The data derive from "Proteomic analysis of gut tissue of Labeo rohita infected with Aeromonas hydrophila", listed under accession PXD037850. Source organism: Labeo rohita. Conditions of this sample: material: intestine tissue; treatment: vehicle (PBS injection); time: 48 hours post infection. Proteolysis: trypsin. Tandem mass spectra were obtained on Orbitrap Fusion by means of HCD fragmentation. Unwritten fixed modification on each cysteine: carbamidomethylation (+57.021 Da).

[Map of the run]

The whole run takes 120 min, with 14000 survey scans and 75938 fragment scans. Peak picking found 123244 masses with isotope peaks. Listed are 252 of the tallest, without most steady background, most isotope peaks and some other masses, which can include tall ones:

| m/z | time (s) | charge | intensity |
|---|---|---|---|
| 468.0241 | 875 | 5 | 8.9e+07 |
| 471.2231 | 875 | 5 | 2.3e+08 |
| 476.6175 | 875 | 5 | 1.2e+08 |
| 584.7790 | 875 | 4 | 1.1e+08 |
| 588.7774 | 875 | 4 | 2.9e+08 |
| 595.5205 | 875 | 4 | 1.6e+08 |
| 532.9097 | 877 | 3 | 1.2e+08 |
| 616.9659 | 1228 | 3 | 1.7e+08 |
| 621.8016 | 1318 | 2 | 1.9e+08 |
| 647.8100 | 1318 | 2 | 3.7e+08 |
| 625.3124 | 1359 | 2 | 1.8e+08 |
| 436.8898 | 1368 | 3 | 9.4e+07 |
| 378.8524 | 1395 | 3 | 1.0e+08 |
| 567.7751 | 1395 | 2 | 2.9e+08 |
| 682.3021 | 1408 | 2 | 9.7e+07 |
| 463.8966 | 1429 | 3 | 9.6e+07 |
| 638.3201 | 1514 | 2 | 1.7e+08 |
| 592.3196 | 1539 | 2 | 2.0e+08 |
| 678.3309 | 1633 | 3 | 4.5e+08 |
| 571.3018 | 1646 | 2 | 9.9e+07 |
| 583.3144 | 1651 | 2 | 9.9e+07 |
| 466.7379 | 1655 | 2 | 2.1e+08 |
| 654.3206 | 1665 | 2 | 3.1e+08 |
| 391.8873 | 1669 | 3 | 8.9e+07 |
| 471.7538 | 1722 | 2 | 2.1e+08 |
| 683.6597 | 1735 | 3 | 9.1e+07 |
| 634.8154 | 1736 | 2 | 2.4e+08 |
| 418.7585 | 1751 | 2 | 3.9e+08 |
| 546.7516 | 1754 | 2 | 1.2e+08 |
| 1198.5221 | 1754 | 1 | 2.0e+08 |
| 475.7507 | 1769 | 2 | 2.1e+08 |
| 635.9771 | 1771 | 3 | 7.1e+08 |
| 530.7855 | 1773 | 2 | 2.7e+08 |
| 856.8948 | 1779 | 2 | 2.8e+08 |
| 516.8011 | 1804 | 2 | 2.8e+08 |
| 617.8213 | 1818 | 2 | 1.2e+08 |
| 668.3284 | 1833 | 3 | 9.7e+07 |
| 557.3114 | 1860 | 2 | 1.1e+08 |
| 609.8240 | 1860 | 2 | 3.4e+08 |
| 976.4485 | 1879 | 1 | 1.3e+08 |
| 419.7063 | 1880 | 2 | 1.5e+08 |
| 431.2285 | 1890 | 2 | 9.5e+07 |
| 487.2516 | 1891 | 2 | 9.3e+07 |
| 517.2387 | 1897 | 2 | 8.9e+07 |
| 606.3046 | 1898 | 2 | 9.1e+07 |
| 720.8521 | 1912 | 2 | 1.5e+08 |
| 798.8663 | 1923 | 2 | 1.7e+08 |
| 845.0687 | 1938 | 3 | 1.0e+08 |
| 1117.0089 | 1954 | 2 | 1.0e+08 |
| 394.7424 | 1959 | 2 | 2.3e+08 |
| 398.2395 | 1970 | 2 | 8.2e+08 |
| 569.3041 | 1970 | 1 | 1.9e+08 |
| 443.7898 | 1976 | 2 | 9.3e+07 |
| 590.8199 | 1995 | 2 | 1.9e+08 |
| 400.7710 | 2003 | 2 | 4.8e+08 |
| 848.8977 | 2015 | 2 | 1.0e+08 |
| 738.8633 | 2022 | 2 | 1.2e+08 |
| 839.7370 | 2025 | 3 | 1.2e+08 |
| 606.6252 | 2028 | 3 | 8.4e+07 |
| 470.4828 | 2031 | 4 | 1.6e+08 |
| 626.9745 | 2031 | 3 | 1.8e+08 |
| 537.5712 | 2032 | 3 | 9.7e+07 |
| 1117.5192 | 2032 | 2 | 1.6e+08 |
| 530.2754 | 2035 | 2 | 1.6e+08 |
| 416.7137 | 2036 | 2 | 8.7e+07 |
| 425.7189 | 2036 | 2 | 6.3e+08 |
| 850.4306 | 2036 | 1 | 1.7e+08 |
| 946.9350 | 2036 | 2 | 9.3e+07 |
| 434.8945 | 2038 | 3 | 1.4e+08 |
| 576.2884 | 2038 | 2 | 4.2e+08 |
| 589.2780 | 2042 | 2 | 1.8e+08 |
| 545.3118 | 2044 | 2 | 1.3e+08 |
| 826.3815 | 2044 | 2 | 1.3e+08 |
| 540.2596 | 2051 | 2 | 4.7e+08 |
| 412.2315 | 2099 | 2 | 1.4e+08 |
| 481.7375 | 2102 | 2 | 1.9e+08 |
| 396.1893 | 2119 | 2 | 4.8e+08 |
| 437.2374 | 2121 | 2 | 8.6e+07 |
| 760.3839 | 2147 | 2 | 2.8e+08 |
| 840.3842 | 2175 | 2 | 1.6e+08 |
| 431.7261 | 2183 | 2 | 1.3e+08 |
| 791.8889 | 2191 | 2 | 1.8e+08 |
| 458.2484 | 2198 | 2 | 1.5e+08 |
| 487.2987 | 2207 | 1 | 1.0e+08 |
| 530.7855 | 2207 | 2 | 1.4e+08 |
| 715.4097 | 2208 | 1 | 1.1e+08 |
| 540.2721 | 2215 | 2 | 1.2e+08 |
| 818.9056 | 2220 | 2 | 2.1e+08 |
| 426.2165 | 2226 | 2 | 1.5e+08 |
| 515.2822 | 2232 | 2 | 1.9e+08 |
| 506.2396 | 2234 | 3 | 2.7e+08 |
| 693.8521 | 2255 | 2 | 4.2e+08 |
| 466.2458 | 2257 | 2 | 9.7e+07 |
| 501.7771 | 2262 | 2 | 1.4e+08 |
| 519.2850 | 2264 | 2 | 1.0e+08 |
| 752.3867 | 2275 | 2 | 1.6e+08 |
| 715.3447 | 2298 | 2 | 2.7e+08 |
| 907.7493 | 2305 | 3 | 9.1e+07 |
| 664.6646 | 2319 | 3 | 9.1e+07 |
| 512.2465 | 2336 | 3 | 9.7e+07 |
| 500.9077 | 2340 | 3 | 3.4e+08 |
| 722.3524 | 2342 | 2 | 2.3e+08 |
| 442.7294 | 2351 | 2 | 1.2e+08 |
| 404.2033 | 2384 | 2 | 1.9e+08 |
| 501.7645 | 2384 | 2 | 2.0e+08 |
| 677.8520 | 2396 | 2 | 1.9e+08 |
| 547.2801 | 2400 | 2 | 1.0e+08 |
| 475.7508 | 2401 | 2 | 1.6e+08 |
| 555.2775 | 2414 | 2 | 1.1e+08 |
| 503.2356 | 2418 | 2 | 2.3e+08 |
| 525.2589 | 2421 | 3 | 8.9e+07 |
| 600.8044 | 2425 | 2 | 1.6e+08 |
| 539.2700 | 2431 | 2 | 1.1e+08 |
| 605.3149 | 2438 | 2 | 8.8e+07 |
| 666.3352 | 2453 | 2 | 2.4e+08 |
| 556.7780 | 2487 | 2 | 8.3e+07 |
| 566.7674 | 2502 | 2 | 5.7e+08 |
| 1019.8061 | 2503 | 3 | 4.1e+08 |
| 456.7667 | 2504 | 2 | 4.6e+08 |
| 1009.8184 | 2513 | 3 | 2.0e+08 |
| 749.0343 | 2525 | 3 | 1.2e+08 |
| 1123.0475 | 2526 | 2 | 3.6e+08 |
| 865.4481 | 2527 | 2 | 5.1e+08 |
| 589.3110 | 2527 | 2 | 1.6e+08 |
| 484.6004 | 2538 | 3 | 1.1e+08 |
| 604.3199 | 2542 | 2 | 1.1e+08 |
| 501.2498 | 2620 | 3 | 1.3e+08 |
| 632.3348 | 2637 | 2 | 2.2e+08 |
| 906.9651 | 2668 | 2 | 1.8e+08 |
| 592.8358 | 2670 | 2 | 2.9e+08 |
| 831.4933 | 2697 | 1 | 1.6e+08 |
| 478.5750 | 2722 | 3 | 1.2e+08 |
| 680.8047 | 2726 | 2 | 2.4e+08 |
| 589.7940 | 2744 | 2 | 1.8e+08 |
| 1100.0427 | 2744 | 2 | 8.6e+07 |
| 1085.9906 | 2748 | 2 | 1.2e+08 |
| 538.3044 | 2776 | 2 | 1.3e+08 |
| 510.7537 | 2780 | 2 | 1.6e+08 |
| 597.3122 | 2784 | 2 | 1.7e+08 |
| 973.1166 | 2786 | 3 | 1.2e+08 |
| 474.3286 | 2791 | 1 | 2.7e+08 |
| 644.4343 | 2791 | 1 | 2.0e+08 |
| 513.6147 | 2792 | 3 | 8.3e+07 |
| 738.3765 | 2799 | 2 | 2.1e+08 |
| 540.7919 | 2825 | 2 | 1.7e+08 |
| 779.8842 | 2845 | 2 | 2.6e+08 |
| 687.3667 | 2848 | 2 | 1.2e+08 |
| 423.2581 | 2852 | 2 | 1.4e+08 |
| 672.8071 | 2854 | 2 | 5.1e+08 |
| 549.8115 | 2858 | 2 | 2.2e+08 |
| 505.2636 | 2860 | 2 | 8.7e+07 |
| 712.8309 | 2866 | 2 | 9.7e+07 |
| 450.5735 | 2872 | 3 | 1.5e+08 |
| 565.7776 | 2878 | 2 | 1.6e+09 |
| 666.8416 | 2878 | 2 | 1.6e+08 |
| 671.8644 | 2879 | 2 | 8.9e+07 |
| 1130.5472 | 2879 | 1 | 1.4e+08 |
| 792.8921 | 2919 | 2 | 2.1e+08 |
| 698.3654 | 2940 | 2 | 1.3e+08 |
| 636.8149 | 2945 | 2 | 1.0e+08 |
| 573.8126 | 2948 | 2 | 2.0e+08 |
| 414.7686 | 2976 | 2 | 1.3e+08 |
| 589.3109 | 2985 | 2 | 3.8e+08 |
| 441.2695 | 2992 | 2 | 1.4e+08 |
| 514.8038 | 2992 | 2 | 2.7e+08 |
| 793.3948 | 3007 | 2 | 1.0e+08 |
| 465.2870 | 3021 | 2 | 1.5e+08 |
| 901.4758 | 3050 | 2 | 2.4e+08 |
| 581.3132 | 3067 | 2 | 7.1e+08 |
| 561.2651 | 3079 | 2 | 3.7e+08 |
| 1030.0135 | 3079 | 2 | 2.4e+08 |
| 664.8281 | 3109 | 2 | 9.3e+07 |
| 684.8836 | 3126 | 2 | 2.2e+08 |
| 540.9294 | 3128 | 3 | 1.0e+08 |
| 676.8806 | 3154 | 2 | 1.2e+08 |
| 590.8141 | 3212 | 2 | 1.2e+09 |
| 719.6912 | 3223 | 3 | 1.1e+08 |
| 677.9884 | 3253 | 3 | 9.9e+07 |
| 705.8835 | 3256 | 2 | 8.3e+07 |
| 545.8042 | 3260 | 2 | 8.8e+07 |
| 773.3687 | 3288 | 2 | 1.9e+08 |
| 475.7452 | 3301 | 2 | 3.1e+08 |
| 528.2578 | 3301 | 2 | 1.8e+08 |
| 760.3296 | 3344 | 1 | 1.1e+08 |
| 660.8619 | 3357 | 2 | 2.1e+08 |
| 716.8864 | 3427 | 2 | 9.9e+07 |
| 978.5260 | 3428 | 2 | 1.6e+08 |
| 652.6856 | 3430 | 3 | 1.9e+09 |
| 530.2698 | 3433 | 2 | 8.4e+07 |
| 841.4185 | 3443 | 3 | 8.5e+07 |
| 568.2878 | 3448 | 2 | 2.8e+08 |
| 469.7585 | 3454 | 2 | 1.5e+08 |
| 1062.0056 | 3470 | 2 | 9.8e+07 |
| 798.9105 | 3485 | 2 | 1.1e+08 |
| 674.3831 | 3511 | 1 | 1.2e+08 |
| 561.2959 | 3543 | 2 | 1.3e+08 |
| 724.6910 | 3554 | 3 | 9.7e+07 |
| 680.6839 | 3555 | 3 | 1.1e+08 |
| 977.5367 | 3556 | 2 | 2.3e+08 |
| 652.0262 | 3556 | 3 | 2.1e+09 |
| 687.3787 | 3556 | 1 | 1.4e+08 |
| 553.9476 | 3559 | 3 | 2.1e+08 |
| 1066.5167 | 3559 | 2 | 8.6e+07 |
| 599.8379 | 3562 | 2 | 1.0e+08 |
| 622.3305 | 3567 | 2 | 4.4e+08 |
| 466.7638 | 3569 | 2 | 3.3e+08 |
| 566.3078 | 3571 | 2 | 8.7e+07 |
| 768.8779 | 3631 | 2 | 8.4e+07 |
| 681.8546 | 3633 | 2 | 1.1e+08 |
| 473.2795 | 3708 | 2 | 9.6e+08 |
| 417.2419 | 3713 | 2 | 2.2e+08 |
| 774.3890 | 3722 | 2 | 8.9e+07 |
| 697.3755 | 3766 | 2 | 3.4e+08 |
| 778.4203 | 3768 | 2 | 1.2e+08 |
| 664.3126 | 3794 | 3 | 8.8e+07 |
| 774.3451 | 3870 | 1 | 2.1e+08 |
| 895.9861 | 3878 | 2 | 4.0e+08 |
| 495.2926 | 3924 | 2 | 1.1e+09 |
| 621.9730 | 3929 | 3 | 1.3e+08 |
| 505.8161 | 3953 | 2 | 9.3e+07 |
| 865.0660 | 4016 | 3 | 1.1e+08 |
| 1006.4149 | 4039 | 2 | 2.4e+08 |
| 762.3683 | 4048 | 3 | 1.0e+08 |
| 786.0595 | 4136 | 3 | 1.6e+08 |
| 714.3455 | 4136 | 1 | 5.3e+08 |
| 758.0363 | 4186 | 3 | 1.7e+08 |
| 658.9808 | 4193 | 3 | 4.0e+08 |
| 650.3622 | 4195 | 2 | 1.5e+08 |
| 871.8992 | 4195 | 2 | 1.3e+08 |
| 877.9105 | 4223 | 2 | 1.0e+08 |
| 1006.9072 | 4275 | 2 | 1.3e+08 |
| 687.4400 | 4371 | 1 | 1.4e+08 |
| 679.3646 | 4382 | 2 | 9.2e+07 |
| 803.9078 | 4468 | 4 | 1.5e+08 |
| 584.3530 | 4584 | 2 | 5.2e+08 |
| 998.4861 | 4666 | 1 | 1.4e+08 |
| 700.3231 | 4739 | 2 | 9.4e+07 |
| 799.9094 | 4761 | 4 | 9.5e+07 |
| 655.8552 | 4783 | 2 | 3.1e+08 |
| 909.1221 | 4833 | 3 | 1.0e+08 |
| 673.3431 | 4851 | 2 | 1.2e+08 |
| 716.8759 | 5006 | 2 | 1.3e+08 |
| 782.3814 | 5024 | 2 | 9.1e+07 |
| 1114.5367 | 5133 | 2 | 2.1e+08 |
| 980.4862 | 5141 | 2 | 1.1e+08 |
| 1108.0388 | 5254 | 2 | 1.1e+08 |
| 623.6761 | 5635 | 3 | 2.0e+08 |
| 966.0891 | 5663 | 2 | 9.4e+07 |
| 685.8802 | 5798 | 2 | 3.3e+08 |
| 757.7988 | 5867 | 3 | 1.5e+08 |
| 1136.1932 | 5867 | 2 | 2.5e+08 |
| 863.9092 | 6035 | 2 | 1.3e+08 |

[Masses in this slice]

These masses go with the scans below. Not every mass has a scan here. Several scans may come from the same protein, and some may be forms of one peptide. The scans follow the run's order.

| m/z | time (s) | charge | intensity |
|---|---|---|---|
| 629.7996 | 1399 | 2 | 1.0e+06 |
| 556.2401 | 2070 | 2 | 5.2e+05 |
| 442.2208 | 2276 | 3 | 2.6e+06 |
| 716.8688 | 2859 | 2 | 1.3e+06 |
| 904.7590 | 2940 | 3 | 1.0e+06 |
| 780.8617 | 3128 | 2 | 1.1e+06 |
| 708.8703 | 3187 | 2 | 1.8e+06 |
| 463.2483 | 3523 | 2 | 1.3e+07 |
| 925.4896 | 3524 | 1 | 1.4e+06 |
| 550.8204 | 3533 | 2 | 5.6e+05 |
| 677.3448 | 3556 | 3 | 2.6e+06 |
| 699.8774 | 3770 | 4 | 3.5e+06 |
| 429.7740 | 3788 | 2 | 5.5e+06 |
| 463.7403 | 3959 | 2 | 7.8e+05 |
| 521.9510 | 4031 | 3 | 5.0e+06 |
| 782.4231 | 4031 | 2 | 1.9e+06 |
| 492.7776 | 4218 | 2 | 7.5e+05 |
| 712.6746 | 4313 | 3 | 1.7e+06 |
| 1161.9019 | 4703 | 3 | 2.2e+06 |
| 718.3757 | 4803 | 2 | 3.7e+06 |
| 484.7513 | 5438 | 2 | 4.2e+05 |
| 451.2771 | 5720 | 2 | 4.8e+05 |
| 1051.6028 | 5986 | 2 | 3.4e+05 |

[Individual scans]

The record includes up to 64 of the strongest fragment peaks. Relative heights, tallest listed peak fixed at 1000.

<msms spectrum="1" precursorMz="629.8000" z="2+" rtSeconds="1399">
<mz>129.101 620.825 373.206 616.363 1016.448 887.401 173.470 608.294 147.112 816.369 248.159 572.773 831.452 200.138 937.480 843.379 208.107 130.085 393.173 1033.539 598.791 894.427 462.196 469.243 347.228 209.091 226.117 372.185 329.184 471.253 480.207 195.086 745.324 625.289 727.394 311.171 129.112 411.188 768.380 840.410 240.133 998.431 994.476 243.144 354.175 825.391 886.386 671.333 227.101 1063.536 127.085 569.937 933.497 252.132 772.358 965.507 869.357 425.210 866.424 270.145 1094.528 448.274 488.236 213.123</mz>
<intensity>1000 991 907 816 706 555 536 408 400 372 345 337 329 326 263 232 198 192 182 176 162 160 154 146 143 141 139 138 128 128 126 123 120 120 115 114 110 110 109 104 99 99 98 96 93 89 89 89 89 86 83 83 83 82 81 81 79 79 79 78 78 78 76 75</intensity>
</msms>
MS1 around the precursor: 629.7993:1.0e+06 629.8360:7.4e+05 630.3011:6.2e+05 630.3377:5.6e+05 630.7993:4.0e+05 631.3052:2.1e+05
Fragment matches: y1-18 = 129.101, y3 = 373.206, y9 = 1016.448, y8 = 887.401, y1 = 147.112, y7 = 816.369, y10^2 = 572.773, y1-17 = 130.085, b2-17 = 226.117, b3 = 372.185, y6 = 745.324, b6-18 = 625.289, y9-18 = 998.431, b2 = 243.144, b3-18 = 354.175, b8 = 886.386, b8-17 = 869.357, b4-18 = 425.210, y4 = 488.236
Match: [Carbamyl]-AKEAAEQDPEK
Probability: 80%

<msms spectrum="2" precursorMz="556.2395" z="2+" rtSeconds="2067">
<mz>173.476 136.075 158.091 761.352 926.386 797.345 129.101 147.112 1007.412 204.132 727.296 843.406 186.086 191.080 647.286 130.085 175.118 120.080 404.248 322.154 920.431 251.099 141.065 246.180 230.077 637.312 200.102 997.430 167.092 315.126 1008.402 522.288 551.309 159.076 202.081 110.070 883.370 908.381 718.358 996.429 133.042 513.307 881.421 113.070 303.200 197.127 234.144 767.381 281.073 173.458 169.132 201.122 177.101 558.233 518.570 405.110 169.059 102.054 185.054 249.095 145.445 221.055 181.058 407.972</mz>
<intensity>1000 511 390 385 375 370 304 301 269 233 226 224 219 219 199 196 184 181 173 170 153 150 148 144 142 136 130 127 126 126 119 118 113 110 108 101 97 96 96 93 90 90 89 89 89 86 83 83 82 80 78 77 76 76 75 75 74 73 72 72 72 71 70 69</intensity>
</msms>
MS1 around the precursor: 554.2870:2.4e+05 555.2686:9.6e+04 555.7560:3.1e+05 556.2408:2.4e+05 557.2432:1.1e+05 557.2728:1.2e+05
Fragment matches: a2 = 158.091, y7 = 926.386, y6 = 797.345, y1-18 = 129.101, y1 = 147.112, b2 = 186.086, y1-17 = 130.085, F immonium = 120.080, y2 = 246.180, y5 = 637.312, y8 = 997.430, b3 = 315.126, y4 = 522.288, y7-18 = 908.381, C(cam) immonium = 133.042, b2-17 = 169.059, E immonium = 102.054
Match: NAECDEFVK
Probability: 99%

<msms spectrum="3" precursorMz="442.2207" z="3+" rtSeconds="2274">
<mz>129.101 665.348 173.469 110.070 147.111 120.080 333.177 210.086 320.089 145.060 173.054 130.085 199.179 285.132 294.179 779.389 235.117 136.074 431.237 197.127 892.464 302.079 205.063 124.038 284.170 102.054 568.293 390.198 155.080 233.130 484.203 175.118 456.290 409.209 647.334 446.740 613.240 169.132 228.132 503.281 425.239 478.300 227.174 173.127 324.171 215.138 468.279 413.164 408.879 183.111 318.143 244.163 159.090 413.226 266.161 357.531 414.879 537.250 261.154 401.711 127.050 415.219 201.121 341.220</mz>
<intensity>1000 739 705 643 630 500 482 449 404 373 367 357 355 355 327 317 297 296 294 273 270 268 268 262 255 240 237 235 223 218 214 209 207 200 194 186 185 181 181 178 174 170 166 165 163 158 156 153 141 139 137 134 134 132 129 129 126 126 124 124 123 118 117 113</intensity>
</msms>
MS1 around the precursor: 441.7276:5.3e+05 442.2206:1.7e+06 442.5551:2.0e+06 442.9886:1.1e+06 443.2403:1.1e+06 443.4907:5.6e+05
Fragment matches: y1-18 = 129.101, y5 = 665.348, H immonium = 110.070, y1 = 147.111, F immonium = 120.080, y5^2 = 333.177, b3 = 320.089, a2 = 145.060, b2 = 173.054, y1-17 = 130.085, y6 = 779.389, y3 = 431.237, y7 = 892.464, b3-18 = 302.079, y2 = 284.170, y4 = 568.293, y6^2 = 390.198, y7^2 = 446.740, y8^2 = 503.281, int(GM[Oxidation]I) = 318.143, y3-18 = 413.226, y2-18 = 266.161
Match: N[Deamidated]GM[Oxidation]ILNPHFHK
Probability: 98%

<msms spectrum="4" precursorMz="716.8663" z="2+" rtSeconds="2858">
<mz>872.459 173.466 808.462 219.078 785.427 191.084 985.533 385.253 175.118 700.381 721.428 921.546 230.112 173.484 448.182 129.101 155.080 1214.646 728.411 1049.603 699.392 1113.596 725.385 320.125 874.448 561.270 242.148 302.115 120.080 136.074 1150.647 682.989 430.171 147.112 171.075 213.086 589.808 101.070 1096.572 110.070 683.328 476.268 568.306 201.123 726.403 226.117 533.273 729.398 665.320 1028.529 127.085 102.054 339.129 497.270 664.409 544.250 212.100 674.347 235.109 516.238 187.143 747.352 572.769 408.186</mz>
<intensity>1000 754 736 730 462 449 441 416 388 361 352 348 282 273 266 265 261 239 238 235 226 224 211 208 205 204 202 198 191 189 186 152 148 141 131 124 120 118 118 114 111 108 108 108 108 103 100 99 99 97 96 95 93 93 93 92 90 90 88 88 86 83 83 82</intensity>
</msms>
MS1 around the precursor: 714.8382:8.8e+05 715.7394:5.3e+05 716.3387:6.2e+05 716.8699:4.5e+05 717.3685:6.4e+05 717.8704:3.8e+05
Fragment matches: y8 = 872.459, y8-64 = 808.462, b2 = 219.078, y7 = 785.427, a2 = 191.084, y9 = 985.533, y3 = 385.253, y1 = 175.118, y7-64 = 721.428, y9-64 = 921.546, int(TQ) = 230.112, b4 = 448.182, b2-64 = 155.080, y11 = 1214.646, y6 = 728.411, y10-64 = 1049.603, y10 = 1113.596, b3 = 320.125, b5 = 561.270, int(QL) = 242.148, b3-18 = 302.115, y11-64 = 1150.647, b4-18 = 430.171, Q immonium = 101.070, y10-17 = 1096.572, int(LS) = 201.123, a5 = 533.273, b5-64 = 497.270, y6-64 = 664.409, int(TQ-18) = 212.100
Match: M[Oxidation]ATQLSGPVM[Oxidation]PIR
Probability: 99%

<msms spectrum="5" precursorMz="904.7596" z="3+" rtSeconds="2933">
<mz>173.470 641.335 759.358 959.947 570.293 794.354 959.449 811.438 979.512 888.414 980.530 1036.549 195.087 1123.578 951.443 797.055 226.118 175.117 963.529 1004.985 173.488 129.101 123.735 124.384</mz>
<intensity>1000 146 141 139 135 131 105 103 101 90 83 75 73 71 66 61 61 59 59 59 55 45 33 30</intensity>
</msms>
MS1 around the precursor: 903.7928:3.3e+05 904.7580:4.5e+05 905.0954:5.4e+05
Fragment matches: no ion series assigned
Match: none found

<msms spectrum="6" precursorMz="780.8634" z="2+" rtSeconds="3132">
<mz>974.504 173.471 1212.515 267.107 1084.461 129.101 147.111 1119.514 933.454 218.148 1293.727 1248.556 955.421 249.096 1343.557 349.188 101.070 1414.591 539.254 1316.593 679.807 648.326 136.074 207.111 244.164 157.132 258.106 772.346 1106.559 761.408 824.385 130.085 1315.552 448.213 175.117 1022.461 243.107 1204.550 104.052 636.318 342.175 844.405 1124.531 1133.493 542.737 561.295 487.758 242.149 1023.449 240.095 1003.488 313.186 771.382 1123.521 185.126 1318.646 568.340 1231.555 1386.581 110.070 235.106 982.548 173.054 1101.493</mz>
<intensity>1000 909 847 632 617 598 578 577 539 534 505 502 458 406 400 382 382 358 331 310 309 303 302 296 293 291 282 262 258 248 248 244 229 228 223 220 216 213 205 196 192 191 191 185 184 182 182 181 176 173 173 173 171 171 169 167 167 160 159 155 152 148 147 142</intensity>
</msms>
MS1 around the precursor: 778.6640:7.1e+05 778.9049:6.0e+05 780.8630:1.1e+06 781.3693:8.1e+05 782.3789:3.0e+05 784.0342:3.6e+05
Fragment matches: b11 = 1212.515, b10 = 1084.461, y1-18 = 129.101, y1 = 147.111, y2 = 218.148, b9 = 955.421, b12 = 1343.557, y3 = 349.188, Q immonium = 101.070, b13 = 1414.591, b5 = 539.254, parent-17^2 = 772.346, b8 = 824.385, y1-17 = 130.085, y9 = 1022.461, M immonium = 104.052, b10^2 = 542.737
Match: DN[Ammonia-loss]GIRPSTMEQMAK
Probability: 70%

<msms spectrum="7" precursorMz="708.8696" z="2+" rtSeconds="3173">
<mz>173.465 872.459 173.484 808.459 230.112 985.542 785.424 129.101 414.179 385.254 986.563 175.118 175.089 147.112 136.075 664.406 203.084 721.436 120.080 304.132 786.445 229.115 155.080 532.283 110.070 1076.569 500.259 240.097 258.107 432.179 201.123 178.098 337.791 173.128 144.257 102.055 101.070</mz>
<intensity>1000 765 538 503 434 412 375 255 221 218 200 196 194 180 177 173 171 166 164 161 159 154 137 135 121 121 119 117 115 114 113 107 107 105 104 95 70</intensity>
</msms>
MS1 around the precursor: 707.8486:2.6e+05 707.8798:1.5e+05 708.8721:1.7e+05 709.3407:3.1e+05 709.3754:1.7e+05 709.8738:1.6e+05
Compared with scan 4, this peptide measures about 15.99 Da lighter. Recurring here: that scan's y1, y3, y7, y8 and y9. Moved by the same mass: scan 4's b2 to 203.084, b3 to 304.132.
Fragment matches: y8 = 872.459, y8-64 = 808.459, y9 = 985.542, y7 = 785.424, b4-18 = 414.179, y3 = 385.254, y1 = 175.118, a2 = 175.089, y6-64 = 664.406, b2 = 203.084, b3 = 304.132, y4 = 532.283, Q immonium = 101.070
Match: MATQLSGPVM[Oxidation]PIR
Probability: 99%

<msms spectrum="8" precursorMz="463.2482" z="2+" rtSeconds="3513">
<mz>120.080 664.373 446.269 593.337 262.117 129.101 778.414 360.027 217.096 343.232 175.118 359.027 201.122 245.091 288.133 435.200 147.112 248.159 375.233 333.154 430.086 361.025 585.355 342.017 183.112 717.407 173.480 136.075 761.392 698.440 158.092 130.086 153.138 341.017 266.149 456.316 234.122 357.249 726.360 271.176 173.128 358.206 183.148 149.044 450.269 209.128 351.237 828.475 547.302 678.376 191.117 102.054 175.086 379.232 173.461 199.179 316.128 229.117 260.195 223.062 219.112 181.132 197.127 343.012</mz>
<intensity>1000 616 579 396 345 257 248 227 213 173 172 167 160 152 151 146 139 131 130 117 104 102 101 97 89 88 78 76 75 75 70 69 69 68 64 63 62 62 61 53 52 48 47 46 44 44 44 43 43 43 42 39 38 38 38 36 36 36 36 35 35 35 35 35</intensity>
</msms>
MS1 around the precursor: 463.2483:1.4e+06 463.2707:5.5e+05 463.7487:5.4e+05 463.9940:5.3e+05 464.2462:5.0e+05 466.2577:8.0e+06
Fragment matches: F immonium = 120.080, y6 = 664.373, y4 = 446.269, y5 = 593.337, b2 = 262.117, y7 = 778.414, y1 = 175.118, int(SL) = 201.122, b2-17 = 245.091, y3 = 375.233, b3 = 333.154, int(SL-18) = 183.112, y7-17 = 761.392, y1-17 = 158.092, a2 = 234.122, y2-17 = 271.176, int(SL-28) = 173.128, y3-17 = 358.206, int(AF-28) = 191.117, b3-17 = 316.128, int(AF) = 219.112
Match: FNAFASLR
Probability: 99%

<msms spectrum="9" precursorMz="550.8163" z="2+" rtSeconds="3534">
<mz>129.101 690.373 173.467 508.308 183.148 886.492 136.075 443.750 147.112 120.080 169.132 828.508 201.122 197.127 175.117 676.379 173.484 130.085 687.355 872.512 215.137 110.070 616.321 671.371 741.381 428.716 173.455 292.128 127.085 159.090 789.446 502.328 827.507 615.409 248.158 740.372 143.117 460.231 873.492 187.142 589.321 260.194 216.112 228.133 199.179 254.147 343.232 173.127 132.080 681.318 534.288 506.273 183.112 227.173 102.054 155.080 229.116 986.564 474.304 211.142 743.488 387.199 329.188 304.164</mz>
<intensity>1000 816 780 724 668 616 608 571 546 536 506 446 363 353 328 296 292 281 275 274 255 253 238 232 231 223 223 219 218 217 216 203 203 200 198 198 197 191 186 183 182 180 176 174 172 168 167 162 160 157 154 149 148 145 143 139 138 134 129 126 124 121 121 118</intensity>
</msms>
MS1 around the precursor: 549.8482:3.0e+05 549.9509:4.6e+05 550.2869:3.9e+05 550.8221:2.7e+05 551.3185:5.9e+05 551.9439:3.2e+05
Fragment matches: y6 = 690.373, y8 = 886.492, y8^2 = 443.750, b2-18 = 197.127, y1 = 175.117, b2 = 215.137, y7 = 789.446, a2 = 187.142, y5 = 589.321, y4 = 474.304
Match: LTPVTDVLSR
Probability: 80%

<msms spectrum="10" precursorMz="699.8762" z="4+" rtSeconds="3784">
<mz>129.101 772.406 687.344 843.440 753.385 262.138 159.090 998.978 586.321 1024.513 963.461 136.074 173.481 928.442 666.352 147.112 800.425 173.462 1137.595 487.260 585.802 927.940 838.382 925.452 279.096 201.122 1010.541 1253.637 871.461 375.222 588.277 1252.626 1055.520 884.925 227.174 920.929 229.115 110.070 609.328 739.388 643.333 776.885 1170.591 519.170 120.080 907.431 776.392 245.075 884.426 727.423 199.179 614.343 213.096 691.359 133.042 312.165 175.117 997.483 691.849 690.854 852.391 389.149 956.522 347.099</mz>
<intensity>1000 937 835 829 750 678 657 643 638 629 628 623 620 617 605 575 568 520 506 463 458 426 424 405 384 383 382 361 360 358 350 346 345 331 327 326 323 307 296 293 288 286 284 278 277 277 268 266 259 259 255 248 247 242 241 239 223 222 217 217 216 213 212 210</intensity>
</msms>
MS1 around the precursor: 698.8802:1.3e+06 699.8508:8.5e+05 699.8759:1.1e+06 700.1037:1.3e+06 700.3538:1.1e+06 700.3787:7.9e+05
Fragment matches: no ion series assigned
Match: no confident match

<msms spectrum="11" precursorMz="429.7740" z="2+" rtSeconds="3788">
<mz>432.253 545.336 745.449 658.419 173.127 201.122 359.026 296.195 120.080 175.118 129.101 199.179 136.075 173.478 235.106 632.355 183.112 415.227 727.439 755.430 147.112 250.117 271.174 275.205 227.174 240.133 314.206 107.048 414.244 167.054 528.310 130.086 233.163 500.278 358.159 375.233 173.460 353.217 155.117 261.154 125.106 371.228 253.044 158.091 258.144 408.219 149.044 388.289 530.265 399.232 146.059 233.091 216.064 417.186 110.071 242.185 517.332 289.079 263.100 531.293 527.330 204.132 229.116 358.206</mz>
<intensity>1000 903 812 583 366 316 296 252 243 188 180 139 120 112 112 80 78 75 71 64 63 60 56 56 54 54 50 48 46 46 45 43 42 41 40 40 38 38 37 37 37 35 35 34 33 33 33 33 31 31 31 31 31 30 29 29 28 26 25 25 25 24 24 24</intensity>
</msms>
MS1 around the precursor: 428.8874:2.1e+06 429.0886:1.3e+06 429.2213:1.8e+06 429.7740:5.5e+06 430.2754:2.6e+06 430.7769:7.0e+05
Fragment matches: y4 = 432.253, y5 = 545.336, y7 = 745.449, y6 = 658.419, a2 = 173.127, b2 = 201.122, b3-18 = 296.195, y1 = 175.118, int(LL-28) = 199.179, b2-18 = 183.112, y4-17 = 415.227, y7-18 = 727.439, y2-17 = 271.174, int(LL) = 227.174, int(LGS-18) = 240.133, b3 = 314.206, y4-18 = 414.244, y5-17 = 528.310, y3 = 375.233, int(SLLG) = 371.228, y1-17 = 158.091, int(LGS) = 258.144, y5-18 = 527.330, y3-17 = 358.206
Match: LSLLGSIR
Probability: 99%

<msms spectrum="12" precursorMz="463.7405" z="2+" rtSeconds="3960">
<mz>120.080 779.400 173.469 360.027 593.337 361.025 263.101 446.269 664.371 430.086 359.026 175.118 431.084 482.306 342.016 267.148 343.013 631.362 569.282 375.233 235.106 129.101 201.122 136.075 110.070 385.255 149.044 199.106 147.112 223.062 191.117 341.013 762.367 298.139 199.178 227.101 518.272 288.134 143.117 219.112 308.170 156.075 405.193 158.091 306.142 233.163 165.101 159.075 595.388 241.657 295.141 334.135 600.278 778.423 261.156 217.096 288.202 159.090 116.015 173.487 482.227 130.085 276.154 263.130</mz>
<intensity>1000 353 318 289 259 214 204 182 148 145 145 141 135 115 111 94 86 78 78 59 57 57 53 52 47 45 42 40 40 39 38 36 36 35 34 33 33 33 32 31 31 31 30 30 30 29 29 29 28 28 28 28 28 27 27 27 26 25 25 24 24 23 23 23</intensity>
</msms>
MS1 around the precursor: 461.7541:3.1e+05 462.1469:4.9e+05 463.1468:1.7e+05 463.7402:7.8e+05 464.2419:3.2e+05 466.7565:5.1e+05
Compared with scan 8, the neutral mass is about 0.98 Da heavier. Shared peaks include that scan's y1, y3, y4, y5 and y6. Moved by the same mass: scan 8's b2 to 263.101, b3 to 334.135, y7 to 779.400.
Fragment matches: F immonium = 120.080, y7 = 779.400, y5 = 593.337, b2 = 263.101, y4 = 446.269, y6 = 664.371, y1 = 175.118, y3 = 375.233, a2 = 235.106, int(SL) = 201.122, int(AF-28) = 191.117, y7-17 = 762.367, int(AF) = 219.112, y1-17 = 158.091, a3 = 306.142, int(AS) = 159.075, b3 = 334.135, y2 = 288.202
Match: FN[Deamidated]AFASLR
Probability: 99%

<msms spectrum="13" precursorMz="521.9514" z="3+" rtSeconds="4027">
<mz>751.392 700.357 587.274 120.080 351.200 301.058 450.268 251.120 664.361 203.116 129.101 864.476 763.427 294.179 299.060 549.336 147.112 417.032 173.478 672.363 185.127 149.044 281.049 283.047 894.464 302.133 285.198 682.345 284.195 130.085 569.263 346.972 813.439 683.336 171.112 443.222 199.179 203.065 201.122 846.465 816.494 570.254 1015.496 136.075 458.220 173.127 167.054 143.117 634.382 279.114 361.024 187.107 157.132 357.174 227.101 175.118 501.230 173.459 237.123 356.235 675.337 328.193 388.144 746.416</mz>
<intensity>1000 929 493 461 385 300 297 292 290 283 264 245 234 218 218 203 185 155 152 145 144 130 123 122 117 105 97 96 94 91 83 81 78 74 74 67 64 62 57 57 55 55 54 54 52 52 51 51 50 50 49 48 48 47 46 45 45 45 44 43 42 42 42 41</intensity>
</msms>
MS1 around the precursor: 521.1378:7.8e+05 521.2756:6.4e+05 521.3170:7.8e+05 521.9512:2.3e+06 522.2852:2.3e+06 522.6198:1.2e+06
Fragment matches: y7 = 751.392, b7 = 700.357, b6 = 587.274, F immonium = 120.080, y3 = 351.200, y4 = 450.268, y6 = 664.361, y1-18 = 129.101, y8 = 864.476, y2 = 294.179, y5 = 549.336, y1 = 147.112, a7 = 672.363, int(SDV) = 302.133, b7-18 = 682.345, int(GLL) = 284.195, y1-17 = 130.085, b6-18 = 569.263, b8 = 813.439, b7-17 = 683.336, int(GL) = 171.112, b4 = 443.222, int(DS) = 203.065, int(LS) = 201.122, y8-18 = 846.465, b10 = 1015.496, int(LS-28) = 173.127, int(GL-28) = 143.117, b3 = 328.193, int(QDSG) = 388.144
Match: KAQDSGLLSDVVGFK
Probability: 99%

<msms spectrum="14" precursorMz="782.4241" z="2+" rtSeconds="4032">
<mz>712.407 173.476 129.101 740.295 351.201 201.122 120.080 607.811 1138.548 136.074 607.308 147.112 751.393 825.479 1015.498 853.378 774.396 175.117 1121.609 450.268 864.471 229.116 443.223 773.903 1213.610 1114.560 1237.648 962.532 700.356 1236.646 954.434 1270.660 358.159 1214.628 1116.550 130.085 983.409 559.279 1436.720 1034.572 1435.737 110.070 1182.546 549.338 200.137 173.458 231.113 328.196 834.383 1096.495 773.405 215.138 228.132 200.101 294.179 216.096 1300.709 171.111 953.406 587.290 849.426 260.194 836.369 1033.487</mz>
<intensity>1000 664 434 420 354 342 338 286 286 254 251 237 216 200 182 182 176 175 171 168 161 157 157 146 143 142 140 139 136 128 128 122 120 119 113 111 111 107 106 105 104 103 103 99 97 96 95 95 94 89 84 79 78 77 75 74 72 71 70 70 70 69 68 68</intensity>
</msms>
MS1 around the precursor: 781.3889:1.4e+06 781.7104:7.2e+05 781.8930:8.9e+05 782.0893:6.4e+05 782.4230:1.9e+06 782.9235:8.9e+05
Same neutral mass as scan 13, in a different charge state and at about the same time. Shared peaks include scan 13's b10, y1, y2, y3, y4, y5, y7 and y8.
Fragment matches: y1-18 = 129.101, y3 = 351.201, F immonium = 120.080, y1 = 147.112, y7 = 751.393, b10 = 1015.498, y11 = 1121.609, y4 = 450.268, y8 = 864.471, b4 = 443.223, parent-17^2 = 773.903, b12 = 1213.610, b11 = 1114.560, y12 13C = 1237.648, b7 = 700.356, y12 = 1236.646, b13 = 1270.660, y1-17 = 130.085, y10 = 1034.572, y14 = 1435.737, y5 = 549.338, b2 = 200.137, b3 = 328.196, parent-18^2 = 773.405, y2 = 294.179
Match: KAQDSGLLSDVVGFK
Probability: 99%

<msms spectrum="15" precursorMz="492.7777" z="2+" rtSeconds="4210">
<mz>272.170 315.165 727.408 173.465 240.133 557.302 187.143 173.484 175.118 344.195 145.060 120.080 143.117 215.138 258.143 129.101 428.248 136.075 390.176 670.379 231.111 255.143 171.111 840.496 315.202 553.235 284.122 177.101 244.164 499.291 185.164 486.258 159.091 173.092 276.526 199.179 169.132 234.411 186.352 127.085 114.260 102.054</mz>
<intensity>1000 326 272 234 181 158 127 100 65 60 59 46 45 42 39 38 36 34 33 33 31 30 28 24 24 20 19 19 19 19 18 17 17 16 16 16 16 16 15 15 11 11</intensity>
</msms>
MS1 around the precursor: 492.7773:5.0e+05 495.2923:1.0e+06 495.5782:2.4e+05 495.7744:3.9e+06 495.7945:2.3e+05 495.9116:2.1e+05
Fragment matches: y2 = 272.170, b3 = 315.165, y7 = 727.408, b2-18 = 240.133, y5 = 557.302, y1 = 175.118, b1 = 145.060, int(IG-28) = 143.117, b2 = 258.143, b4 = 428.248, y6 = 670.379, y2-17 = 255.143, int(IG) = 171.111, y8 = 840.496, b5 = 499.291, y4 = 486.258
Match: [Carbamyl]-TIGIAVDPR
Probability: 90%

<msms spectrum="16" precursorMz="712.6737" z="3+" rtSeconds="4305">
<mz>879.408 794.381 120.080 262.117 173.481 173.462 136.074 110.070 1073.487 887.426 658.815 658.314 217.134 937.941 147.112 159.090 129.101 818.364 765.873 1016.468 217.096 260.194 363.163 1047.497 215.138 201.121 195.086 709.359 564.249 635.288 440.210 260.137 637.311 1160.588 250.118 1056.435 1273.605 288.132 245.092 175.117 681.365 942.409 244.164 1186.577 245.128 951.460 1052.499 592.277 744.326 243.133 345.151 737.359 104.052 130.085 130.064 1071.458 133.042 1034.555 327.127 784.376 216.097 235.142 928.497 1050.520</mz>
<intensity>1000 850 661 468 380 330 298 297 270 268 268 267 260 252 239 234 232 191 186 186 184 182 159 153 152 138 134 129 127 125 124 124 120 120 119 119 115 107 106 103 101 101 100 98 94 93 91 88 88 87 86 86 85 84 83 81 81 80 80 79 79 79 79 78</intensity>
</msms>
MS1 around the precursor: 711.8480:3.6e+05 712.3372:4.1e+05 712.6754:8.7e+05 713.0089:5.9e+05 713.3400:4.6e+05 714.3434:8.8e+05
Fragment matches: y8 = 879.408, y16^2 = 794.381, F immonium = 120.080, b2 = 262.117, H immonium = 110.070, y10 = 1073.487, y17^2 = 887.426, int(PF-28) = 217.134, y18^2 = 937.941, W immonium = 159.090, y15^2 = 765.873, y9 = 1016.468, b3 = 363.163, int(SL) = 201.121, int(GH) = 195.086, y5 = 564.249, y6 = 635.288, y8^2 = 440.210, int(TW-28) = 260.137, y12^2 = 637.311, y12 = 1273.605, int(TW) = 288.132, b2-17 = 245.092, y1 = 175.117, y11 = 1186.577, int(PF) = 245.128, b3-18 = 345.151, y14^2 = 737.359, C(cam) immonium = 133.042, int(NT) = 216.097
Match: FNTWGGSLSLGHPFAATGCR
Probability: 99%

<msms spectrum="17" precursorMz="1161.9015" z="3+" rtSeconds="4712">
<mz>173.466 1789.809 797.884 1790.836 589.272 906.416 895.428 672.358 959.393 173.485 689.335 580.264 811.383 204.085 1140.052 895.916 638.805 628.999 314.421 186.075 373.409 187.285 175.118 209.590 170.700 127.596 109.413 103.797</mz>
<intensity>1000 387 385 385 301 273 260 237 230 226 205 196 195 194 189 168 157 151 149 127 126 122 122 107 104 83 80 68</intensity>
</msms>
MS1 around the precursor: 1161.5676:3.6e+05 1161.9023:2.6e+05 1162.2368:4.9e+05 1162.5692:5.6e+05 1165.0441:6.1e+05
Fragment matches: no ion series assigned
Match: not identified

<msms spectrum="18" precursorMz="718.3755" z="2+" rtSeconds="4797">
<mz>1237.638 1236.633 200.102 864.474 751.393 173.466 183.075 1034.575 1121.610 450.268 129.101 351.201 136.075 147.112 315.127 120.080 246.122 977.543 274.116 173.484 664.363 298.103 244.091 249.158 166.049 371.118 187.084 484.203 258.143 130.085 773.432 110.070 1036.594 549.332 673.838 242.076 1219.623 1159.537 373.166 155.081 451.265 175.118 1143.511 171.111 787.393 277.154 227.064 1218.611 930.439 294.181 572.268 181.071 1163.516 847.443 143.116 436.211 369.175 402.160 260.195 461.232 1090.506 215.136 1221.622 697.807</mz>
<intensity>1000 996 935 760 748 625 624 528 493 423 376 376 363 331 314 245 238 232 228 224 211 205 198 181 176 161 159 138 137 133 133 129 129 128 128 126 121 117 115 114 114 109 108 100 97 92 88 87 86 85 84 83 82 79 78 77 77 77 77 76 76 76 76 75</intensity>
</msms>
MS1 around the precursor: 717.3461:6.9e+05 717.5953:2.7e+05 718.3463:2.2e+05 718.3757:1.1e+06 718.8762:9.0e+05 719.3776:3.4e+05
Against scan 13, the neutral mass is about 128.10 Da lighter. Shared peaks include scan 13's y1, y2, y3, y4, y5, y6, y7 and y8. Shifted by that mass: scan 13's b3 to 200.102 (b2 here), b4 to 315.127 (b3 here), b7 to 572.268 (b6 here).
Fragment matches: y12 13C = 1237.638, y12 = 1236.633, b2 = 200.102, y8 = 864.474, y7 = 751.393, b2-17 = 183.075, y10 = 1034.575, y11 = 1121.610, y4 = 450.268, y1-18 = 129.101, y3 = 351.201, y1 = 147.112, b3 = 315.127, F immonium = 120.080, y6 = 664.363, b3-17 = 298.103, int(QD) = 244.091, int(SGL) = 258.143, y1-17 = 130.085, y5 = 549.332, y13-18^2 = 673.838, y12-17 = 1219.623, int(GL) = 171.111, y2-17 = 277.154, y12-18 = 1218.611, y2 = 294.181, b6 = 572.268, y8-17 = 847.443, int(GL-28) = 143.116, b4 = 402.160
Match: AQDSGLLSDVVGFK
Probability: 99%

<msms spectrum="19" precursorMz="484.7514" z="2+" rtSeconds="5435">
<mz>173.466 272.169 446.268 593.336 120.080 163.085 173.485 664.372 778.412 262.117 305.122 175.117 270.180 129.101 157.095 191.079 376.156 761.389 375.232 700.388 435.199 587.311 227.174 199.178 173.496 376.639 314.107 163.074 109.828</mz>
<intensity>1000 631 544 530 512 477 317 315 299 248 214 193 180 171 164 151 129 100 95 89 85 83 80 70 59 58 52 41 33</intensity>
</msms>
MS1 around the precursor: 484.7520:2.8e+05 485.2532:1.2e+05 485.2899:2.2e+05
Relative to scan 8, this peptide measures about 43.01 Da heavier. Shared peaks include that scan's y1, y3, y4, y5, y6 and y7. Moved by the same mass: that scan's b2 to 305.122, b3 to 376.156.
Fragment matches: y4 = 446.268, y5 = 593.336, F immonium = 120.080, a1 = 163.085, y6 = 664.372, y7 = 778.412, b2 = 305.122, y1 = 175.117, b1 = 191.079, b3 = 376.156, y7-17 = 761.389, y3 = 375.232
Match: [Carbamyl]-FNAFASLR
Probability: 90%

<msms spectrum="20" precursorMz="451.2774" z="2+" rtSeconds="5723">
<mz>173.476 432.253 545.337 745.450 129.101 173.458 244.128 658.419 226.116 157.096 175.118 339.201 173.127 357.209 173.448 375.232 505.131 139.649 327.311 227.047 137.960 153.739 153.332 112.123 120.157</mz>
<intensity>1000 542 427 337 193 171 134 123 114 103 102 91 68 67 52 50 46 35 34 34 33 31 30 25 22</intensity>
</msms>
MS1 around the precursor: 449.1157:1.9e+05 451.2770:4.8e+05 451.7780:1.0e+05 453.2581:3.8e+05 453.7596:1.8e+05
Compared with scan 11, this peptide measures about 43.01 Da heavier. The peaks in common include that scan's y1, y3, y4, y5, y6 and y7. Moved by the same mass: that scan's b2 to 244.128, b3 to 357.209.
Fragment matches: y4 = 432.253, y5 = 545.337, y7 = 745.450, a1 = 129.101, b2 = 244.128, y6 = 658.419, b2-18 = 226.116, b1 = 157.096, y1 = 175.118, b3-18 = 339.201, b3 = 357.209, y3 = 375.232
Match: [Carbamyl]-LSLLGSIR
Probability: 85%

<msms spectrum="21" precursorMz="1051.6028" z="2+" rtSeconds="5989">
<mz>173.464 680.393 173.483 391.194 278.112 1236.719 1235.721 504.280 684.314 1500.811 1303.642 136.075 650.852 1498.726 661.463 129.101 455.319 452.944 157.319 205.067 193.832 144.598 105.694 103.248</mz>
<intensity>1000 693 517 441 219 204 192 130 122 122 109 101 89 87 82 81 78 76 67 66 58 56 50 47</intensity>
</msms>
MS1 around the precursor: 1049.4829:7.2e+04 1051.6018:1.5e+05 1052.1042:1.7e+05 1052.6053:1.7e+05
Fragment matches: y6 = 680.393, b3 = 391.194, b2 = 278.112, y11 13C = 1236.719, y11 = 1235.721, b4 = 504.280, Y immonium = 136.075, y1-18 = 129.101
Match: NYLLVTYPFLVVPPLPEK
Probability: 90%

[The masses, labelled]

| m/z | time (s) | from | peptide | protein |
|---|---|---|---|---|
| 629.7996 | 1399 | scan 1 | [Carbamyl]-AKEAAEQDPEK (uncertain) | 60S ribosomal protein L13 (A0ABQ8MH64), if the peptide is right |
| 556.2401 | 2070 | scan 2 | NAECDEFVK | Sorting nexin-4 (A0A498NHT1) |
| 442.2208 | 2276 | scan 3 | N[Deamidated]GM[Oxidation]ILNPHFHK | 60S ribosomal protein L13 (A0ABQ8MH64) |
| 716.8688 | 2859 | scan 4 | M[Oxidation]ATQLSGPVM[Oxidation]PIR | 60S ribosomal protein L13 (A0ABQ8MH64) |
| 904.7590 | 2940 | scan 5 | unassigned | - |
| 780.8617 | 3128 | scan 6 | DN[Ammonia-loss]GIRPSTMEQMAK (uncertain) | Trifunctional enzyme subunit beta, mitochondrial (A0ABQ8LQM2), if the peptide is right |
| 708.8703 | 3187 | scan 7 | MATQLSGPVM[Oxidation]PIR | 60S ribosomal protein L13 (A0ABQ8MH64) |
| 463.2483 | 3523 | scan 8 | FNAFASLR | 60S ribosomal protein L13 (A0ABQ8MH64) |
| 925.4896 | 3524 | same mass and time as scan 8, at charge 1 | FNAFASLR | 60S ribosomal protein L13 (A0ABQ8MH64) |
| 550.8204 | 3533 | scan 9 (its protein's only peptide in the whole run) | LTPVTDVLSR (uncertain) | Tripartite motif-containing 65-like protein (A0A498LKI8), if the peptide is right (rests on one peptide) |
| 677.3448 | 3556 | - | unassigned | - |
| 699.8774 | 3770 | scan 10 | unassigned | - |
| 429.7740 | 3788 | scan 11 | LSLLGSIR | Trifunctional enzyme subunit beta, mitochondrial (A0ABQ8LQM2) |
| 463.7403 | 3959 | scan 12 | FN[Deamidated]AFASLR | 60S ribosomal protein L13 (A0ABQ8MH64) |
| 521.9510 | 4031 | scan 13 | KAQDSGLLSDVVGFK | Trifunctional enzyme subunit beta, mitochondrial (A0ABQ8LQM2) |
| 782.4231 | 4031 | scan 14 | KAQDSGLLSDVVGFK | Trifunctional enzyme subunit beta, mitochondrial (A0ABQ8LQM2) |
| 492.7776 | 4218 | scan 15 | [Carbamyl]-TIGIAVDPR | 60S ribosomal protein L13 (A0ABQ8MH64) |
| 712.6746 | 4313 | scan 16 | FNTWGGSLSLGHPFAATGCR | Trifunctional enzyme subunit beta, mitochondrial (A0ABQ8LQM2) |
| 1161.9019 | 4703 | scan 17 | unassigned | - |
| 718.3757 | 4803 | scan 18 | AQDSGLLSDVVGFK | Trifunctional enzyme subunit beta, mitochondrial (A0ABQ8LQM2) |
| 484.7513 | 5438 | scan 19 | [Carbamyl]-FNAFASLR | 60S ribosomal protein L13 (A0ABQ8MH64) |
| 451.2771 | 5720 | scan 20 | [Carbamyl]-LSLLGSIR | Trifunctional enzyme subunit beta, mitochondrial (A0ABQ8LQM2) |
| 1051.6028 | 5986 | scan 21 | NYLLVTYPFLVVPPLPEK | Sorting nexin-4 (A0A498NHT1) |

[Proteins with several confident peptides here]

- Scans 2 and 21: 2 peptides of Sorting nexin-4 (ROHU_017043, A0A498NHT1). These scans cover residues 99-116 and 357-365 of its 501 residues.
- Scans 3, 4, 7, 8, 12, 15 and 19: 4 peptides of 60S ribosomal protein L13 (H4Q32_000964, A0ABQ8MH64). These scans cover residues 6-16, 93-101, 146-158 and 176-183 of its 211 residues. Scan 1 may belong here too.
- Scans 11, 13, 14, 16, 18 and 20: 4 peptides of Trifunctional enzyme subunit beta, mitochondrial (H4Q32_015150, A0ABQ8LQM2). These scans cover residues 174-181, 232-246 and 370-389 of its 427 residues. Scan 6 may belong here too.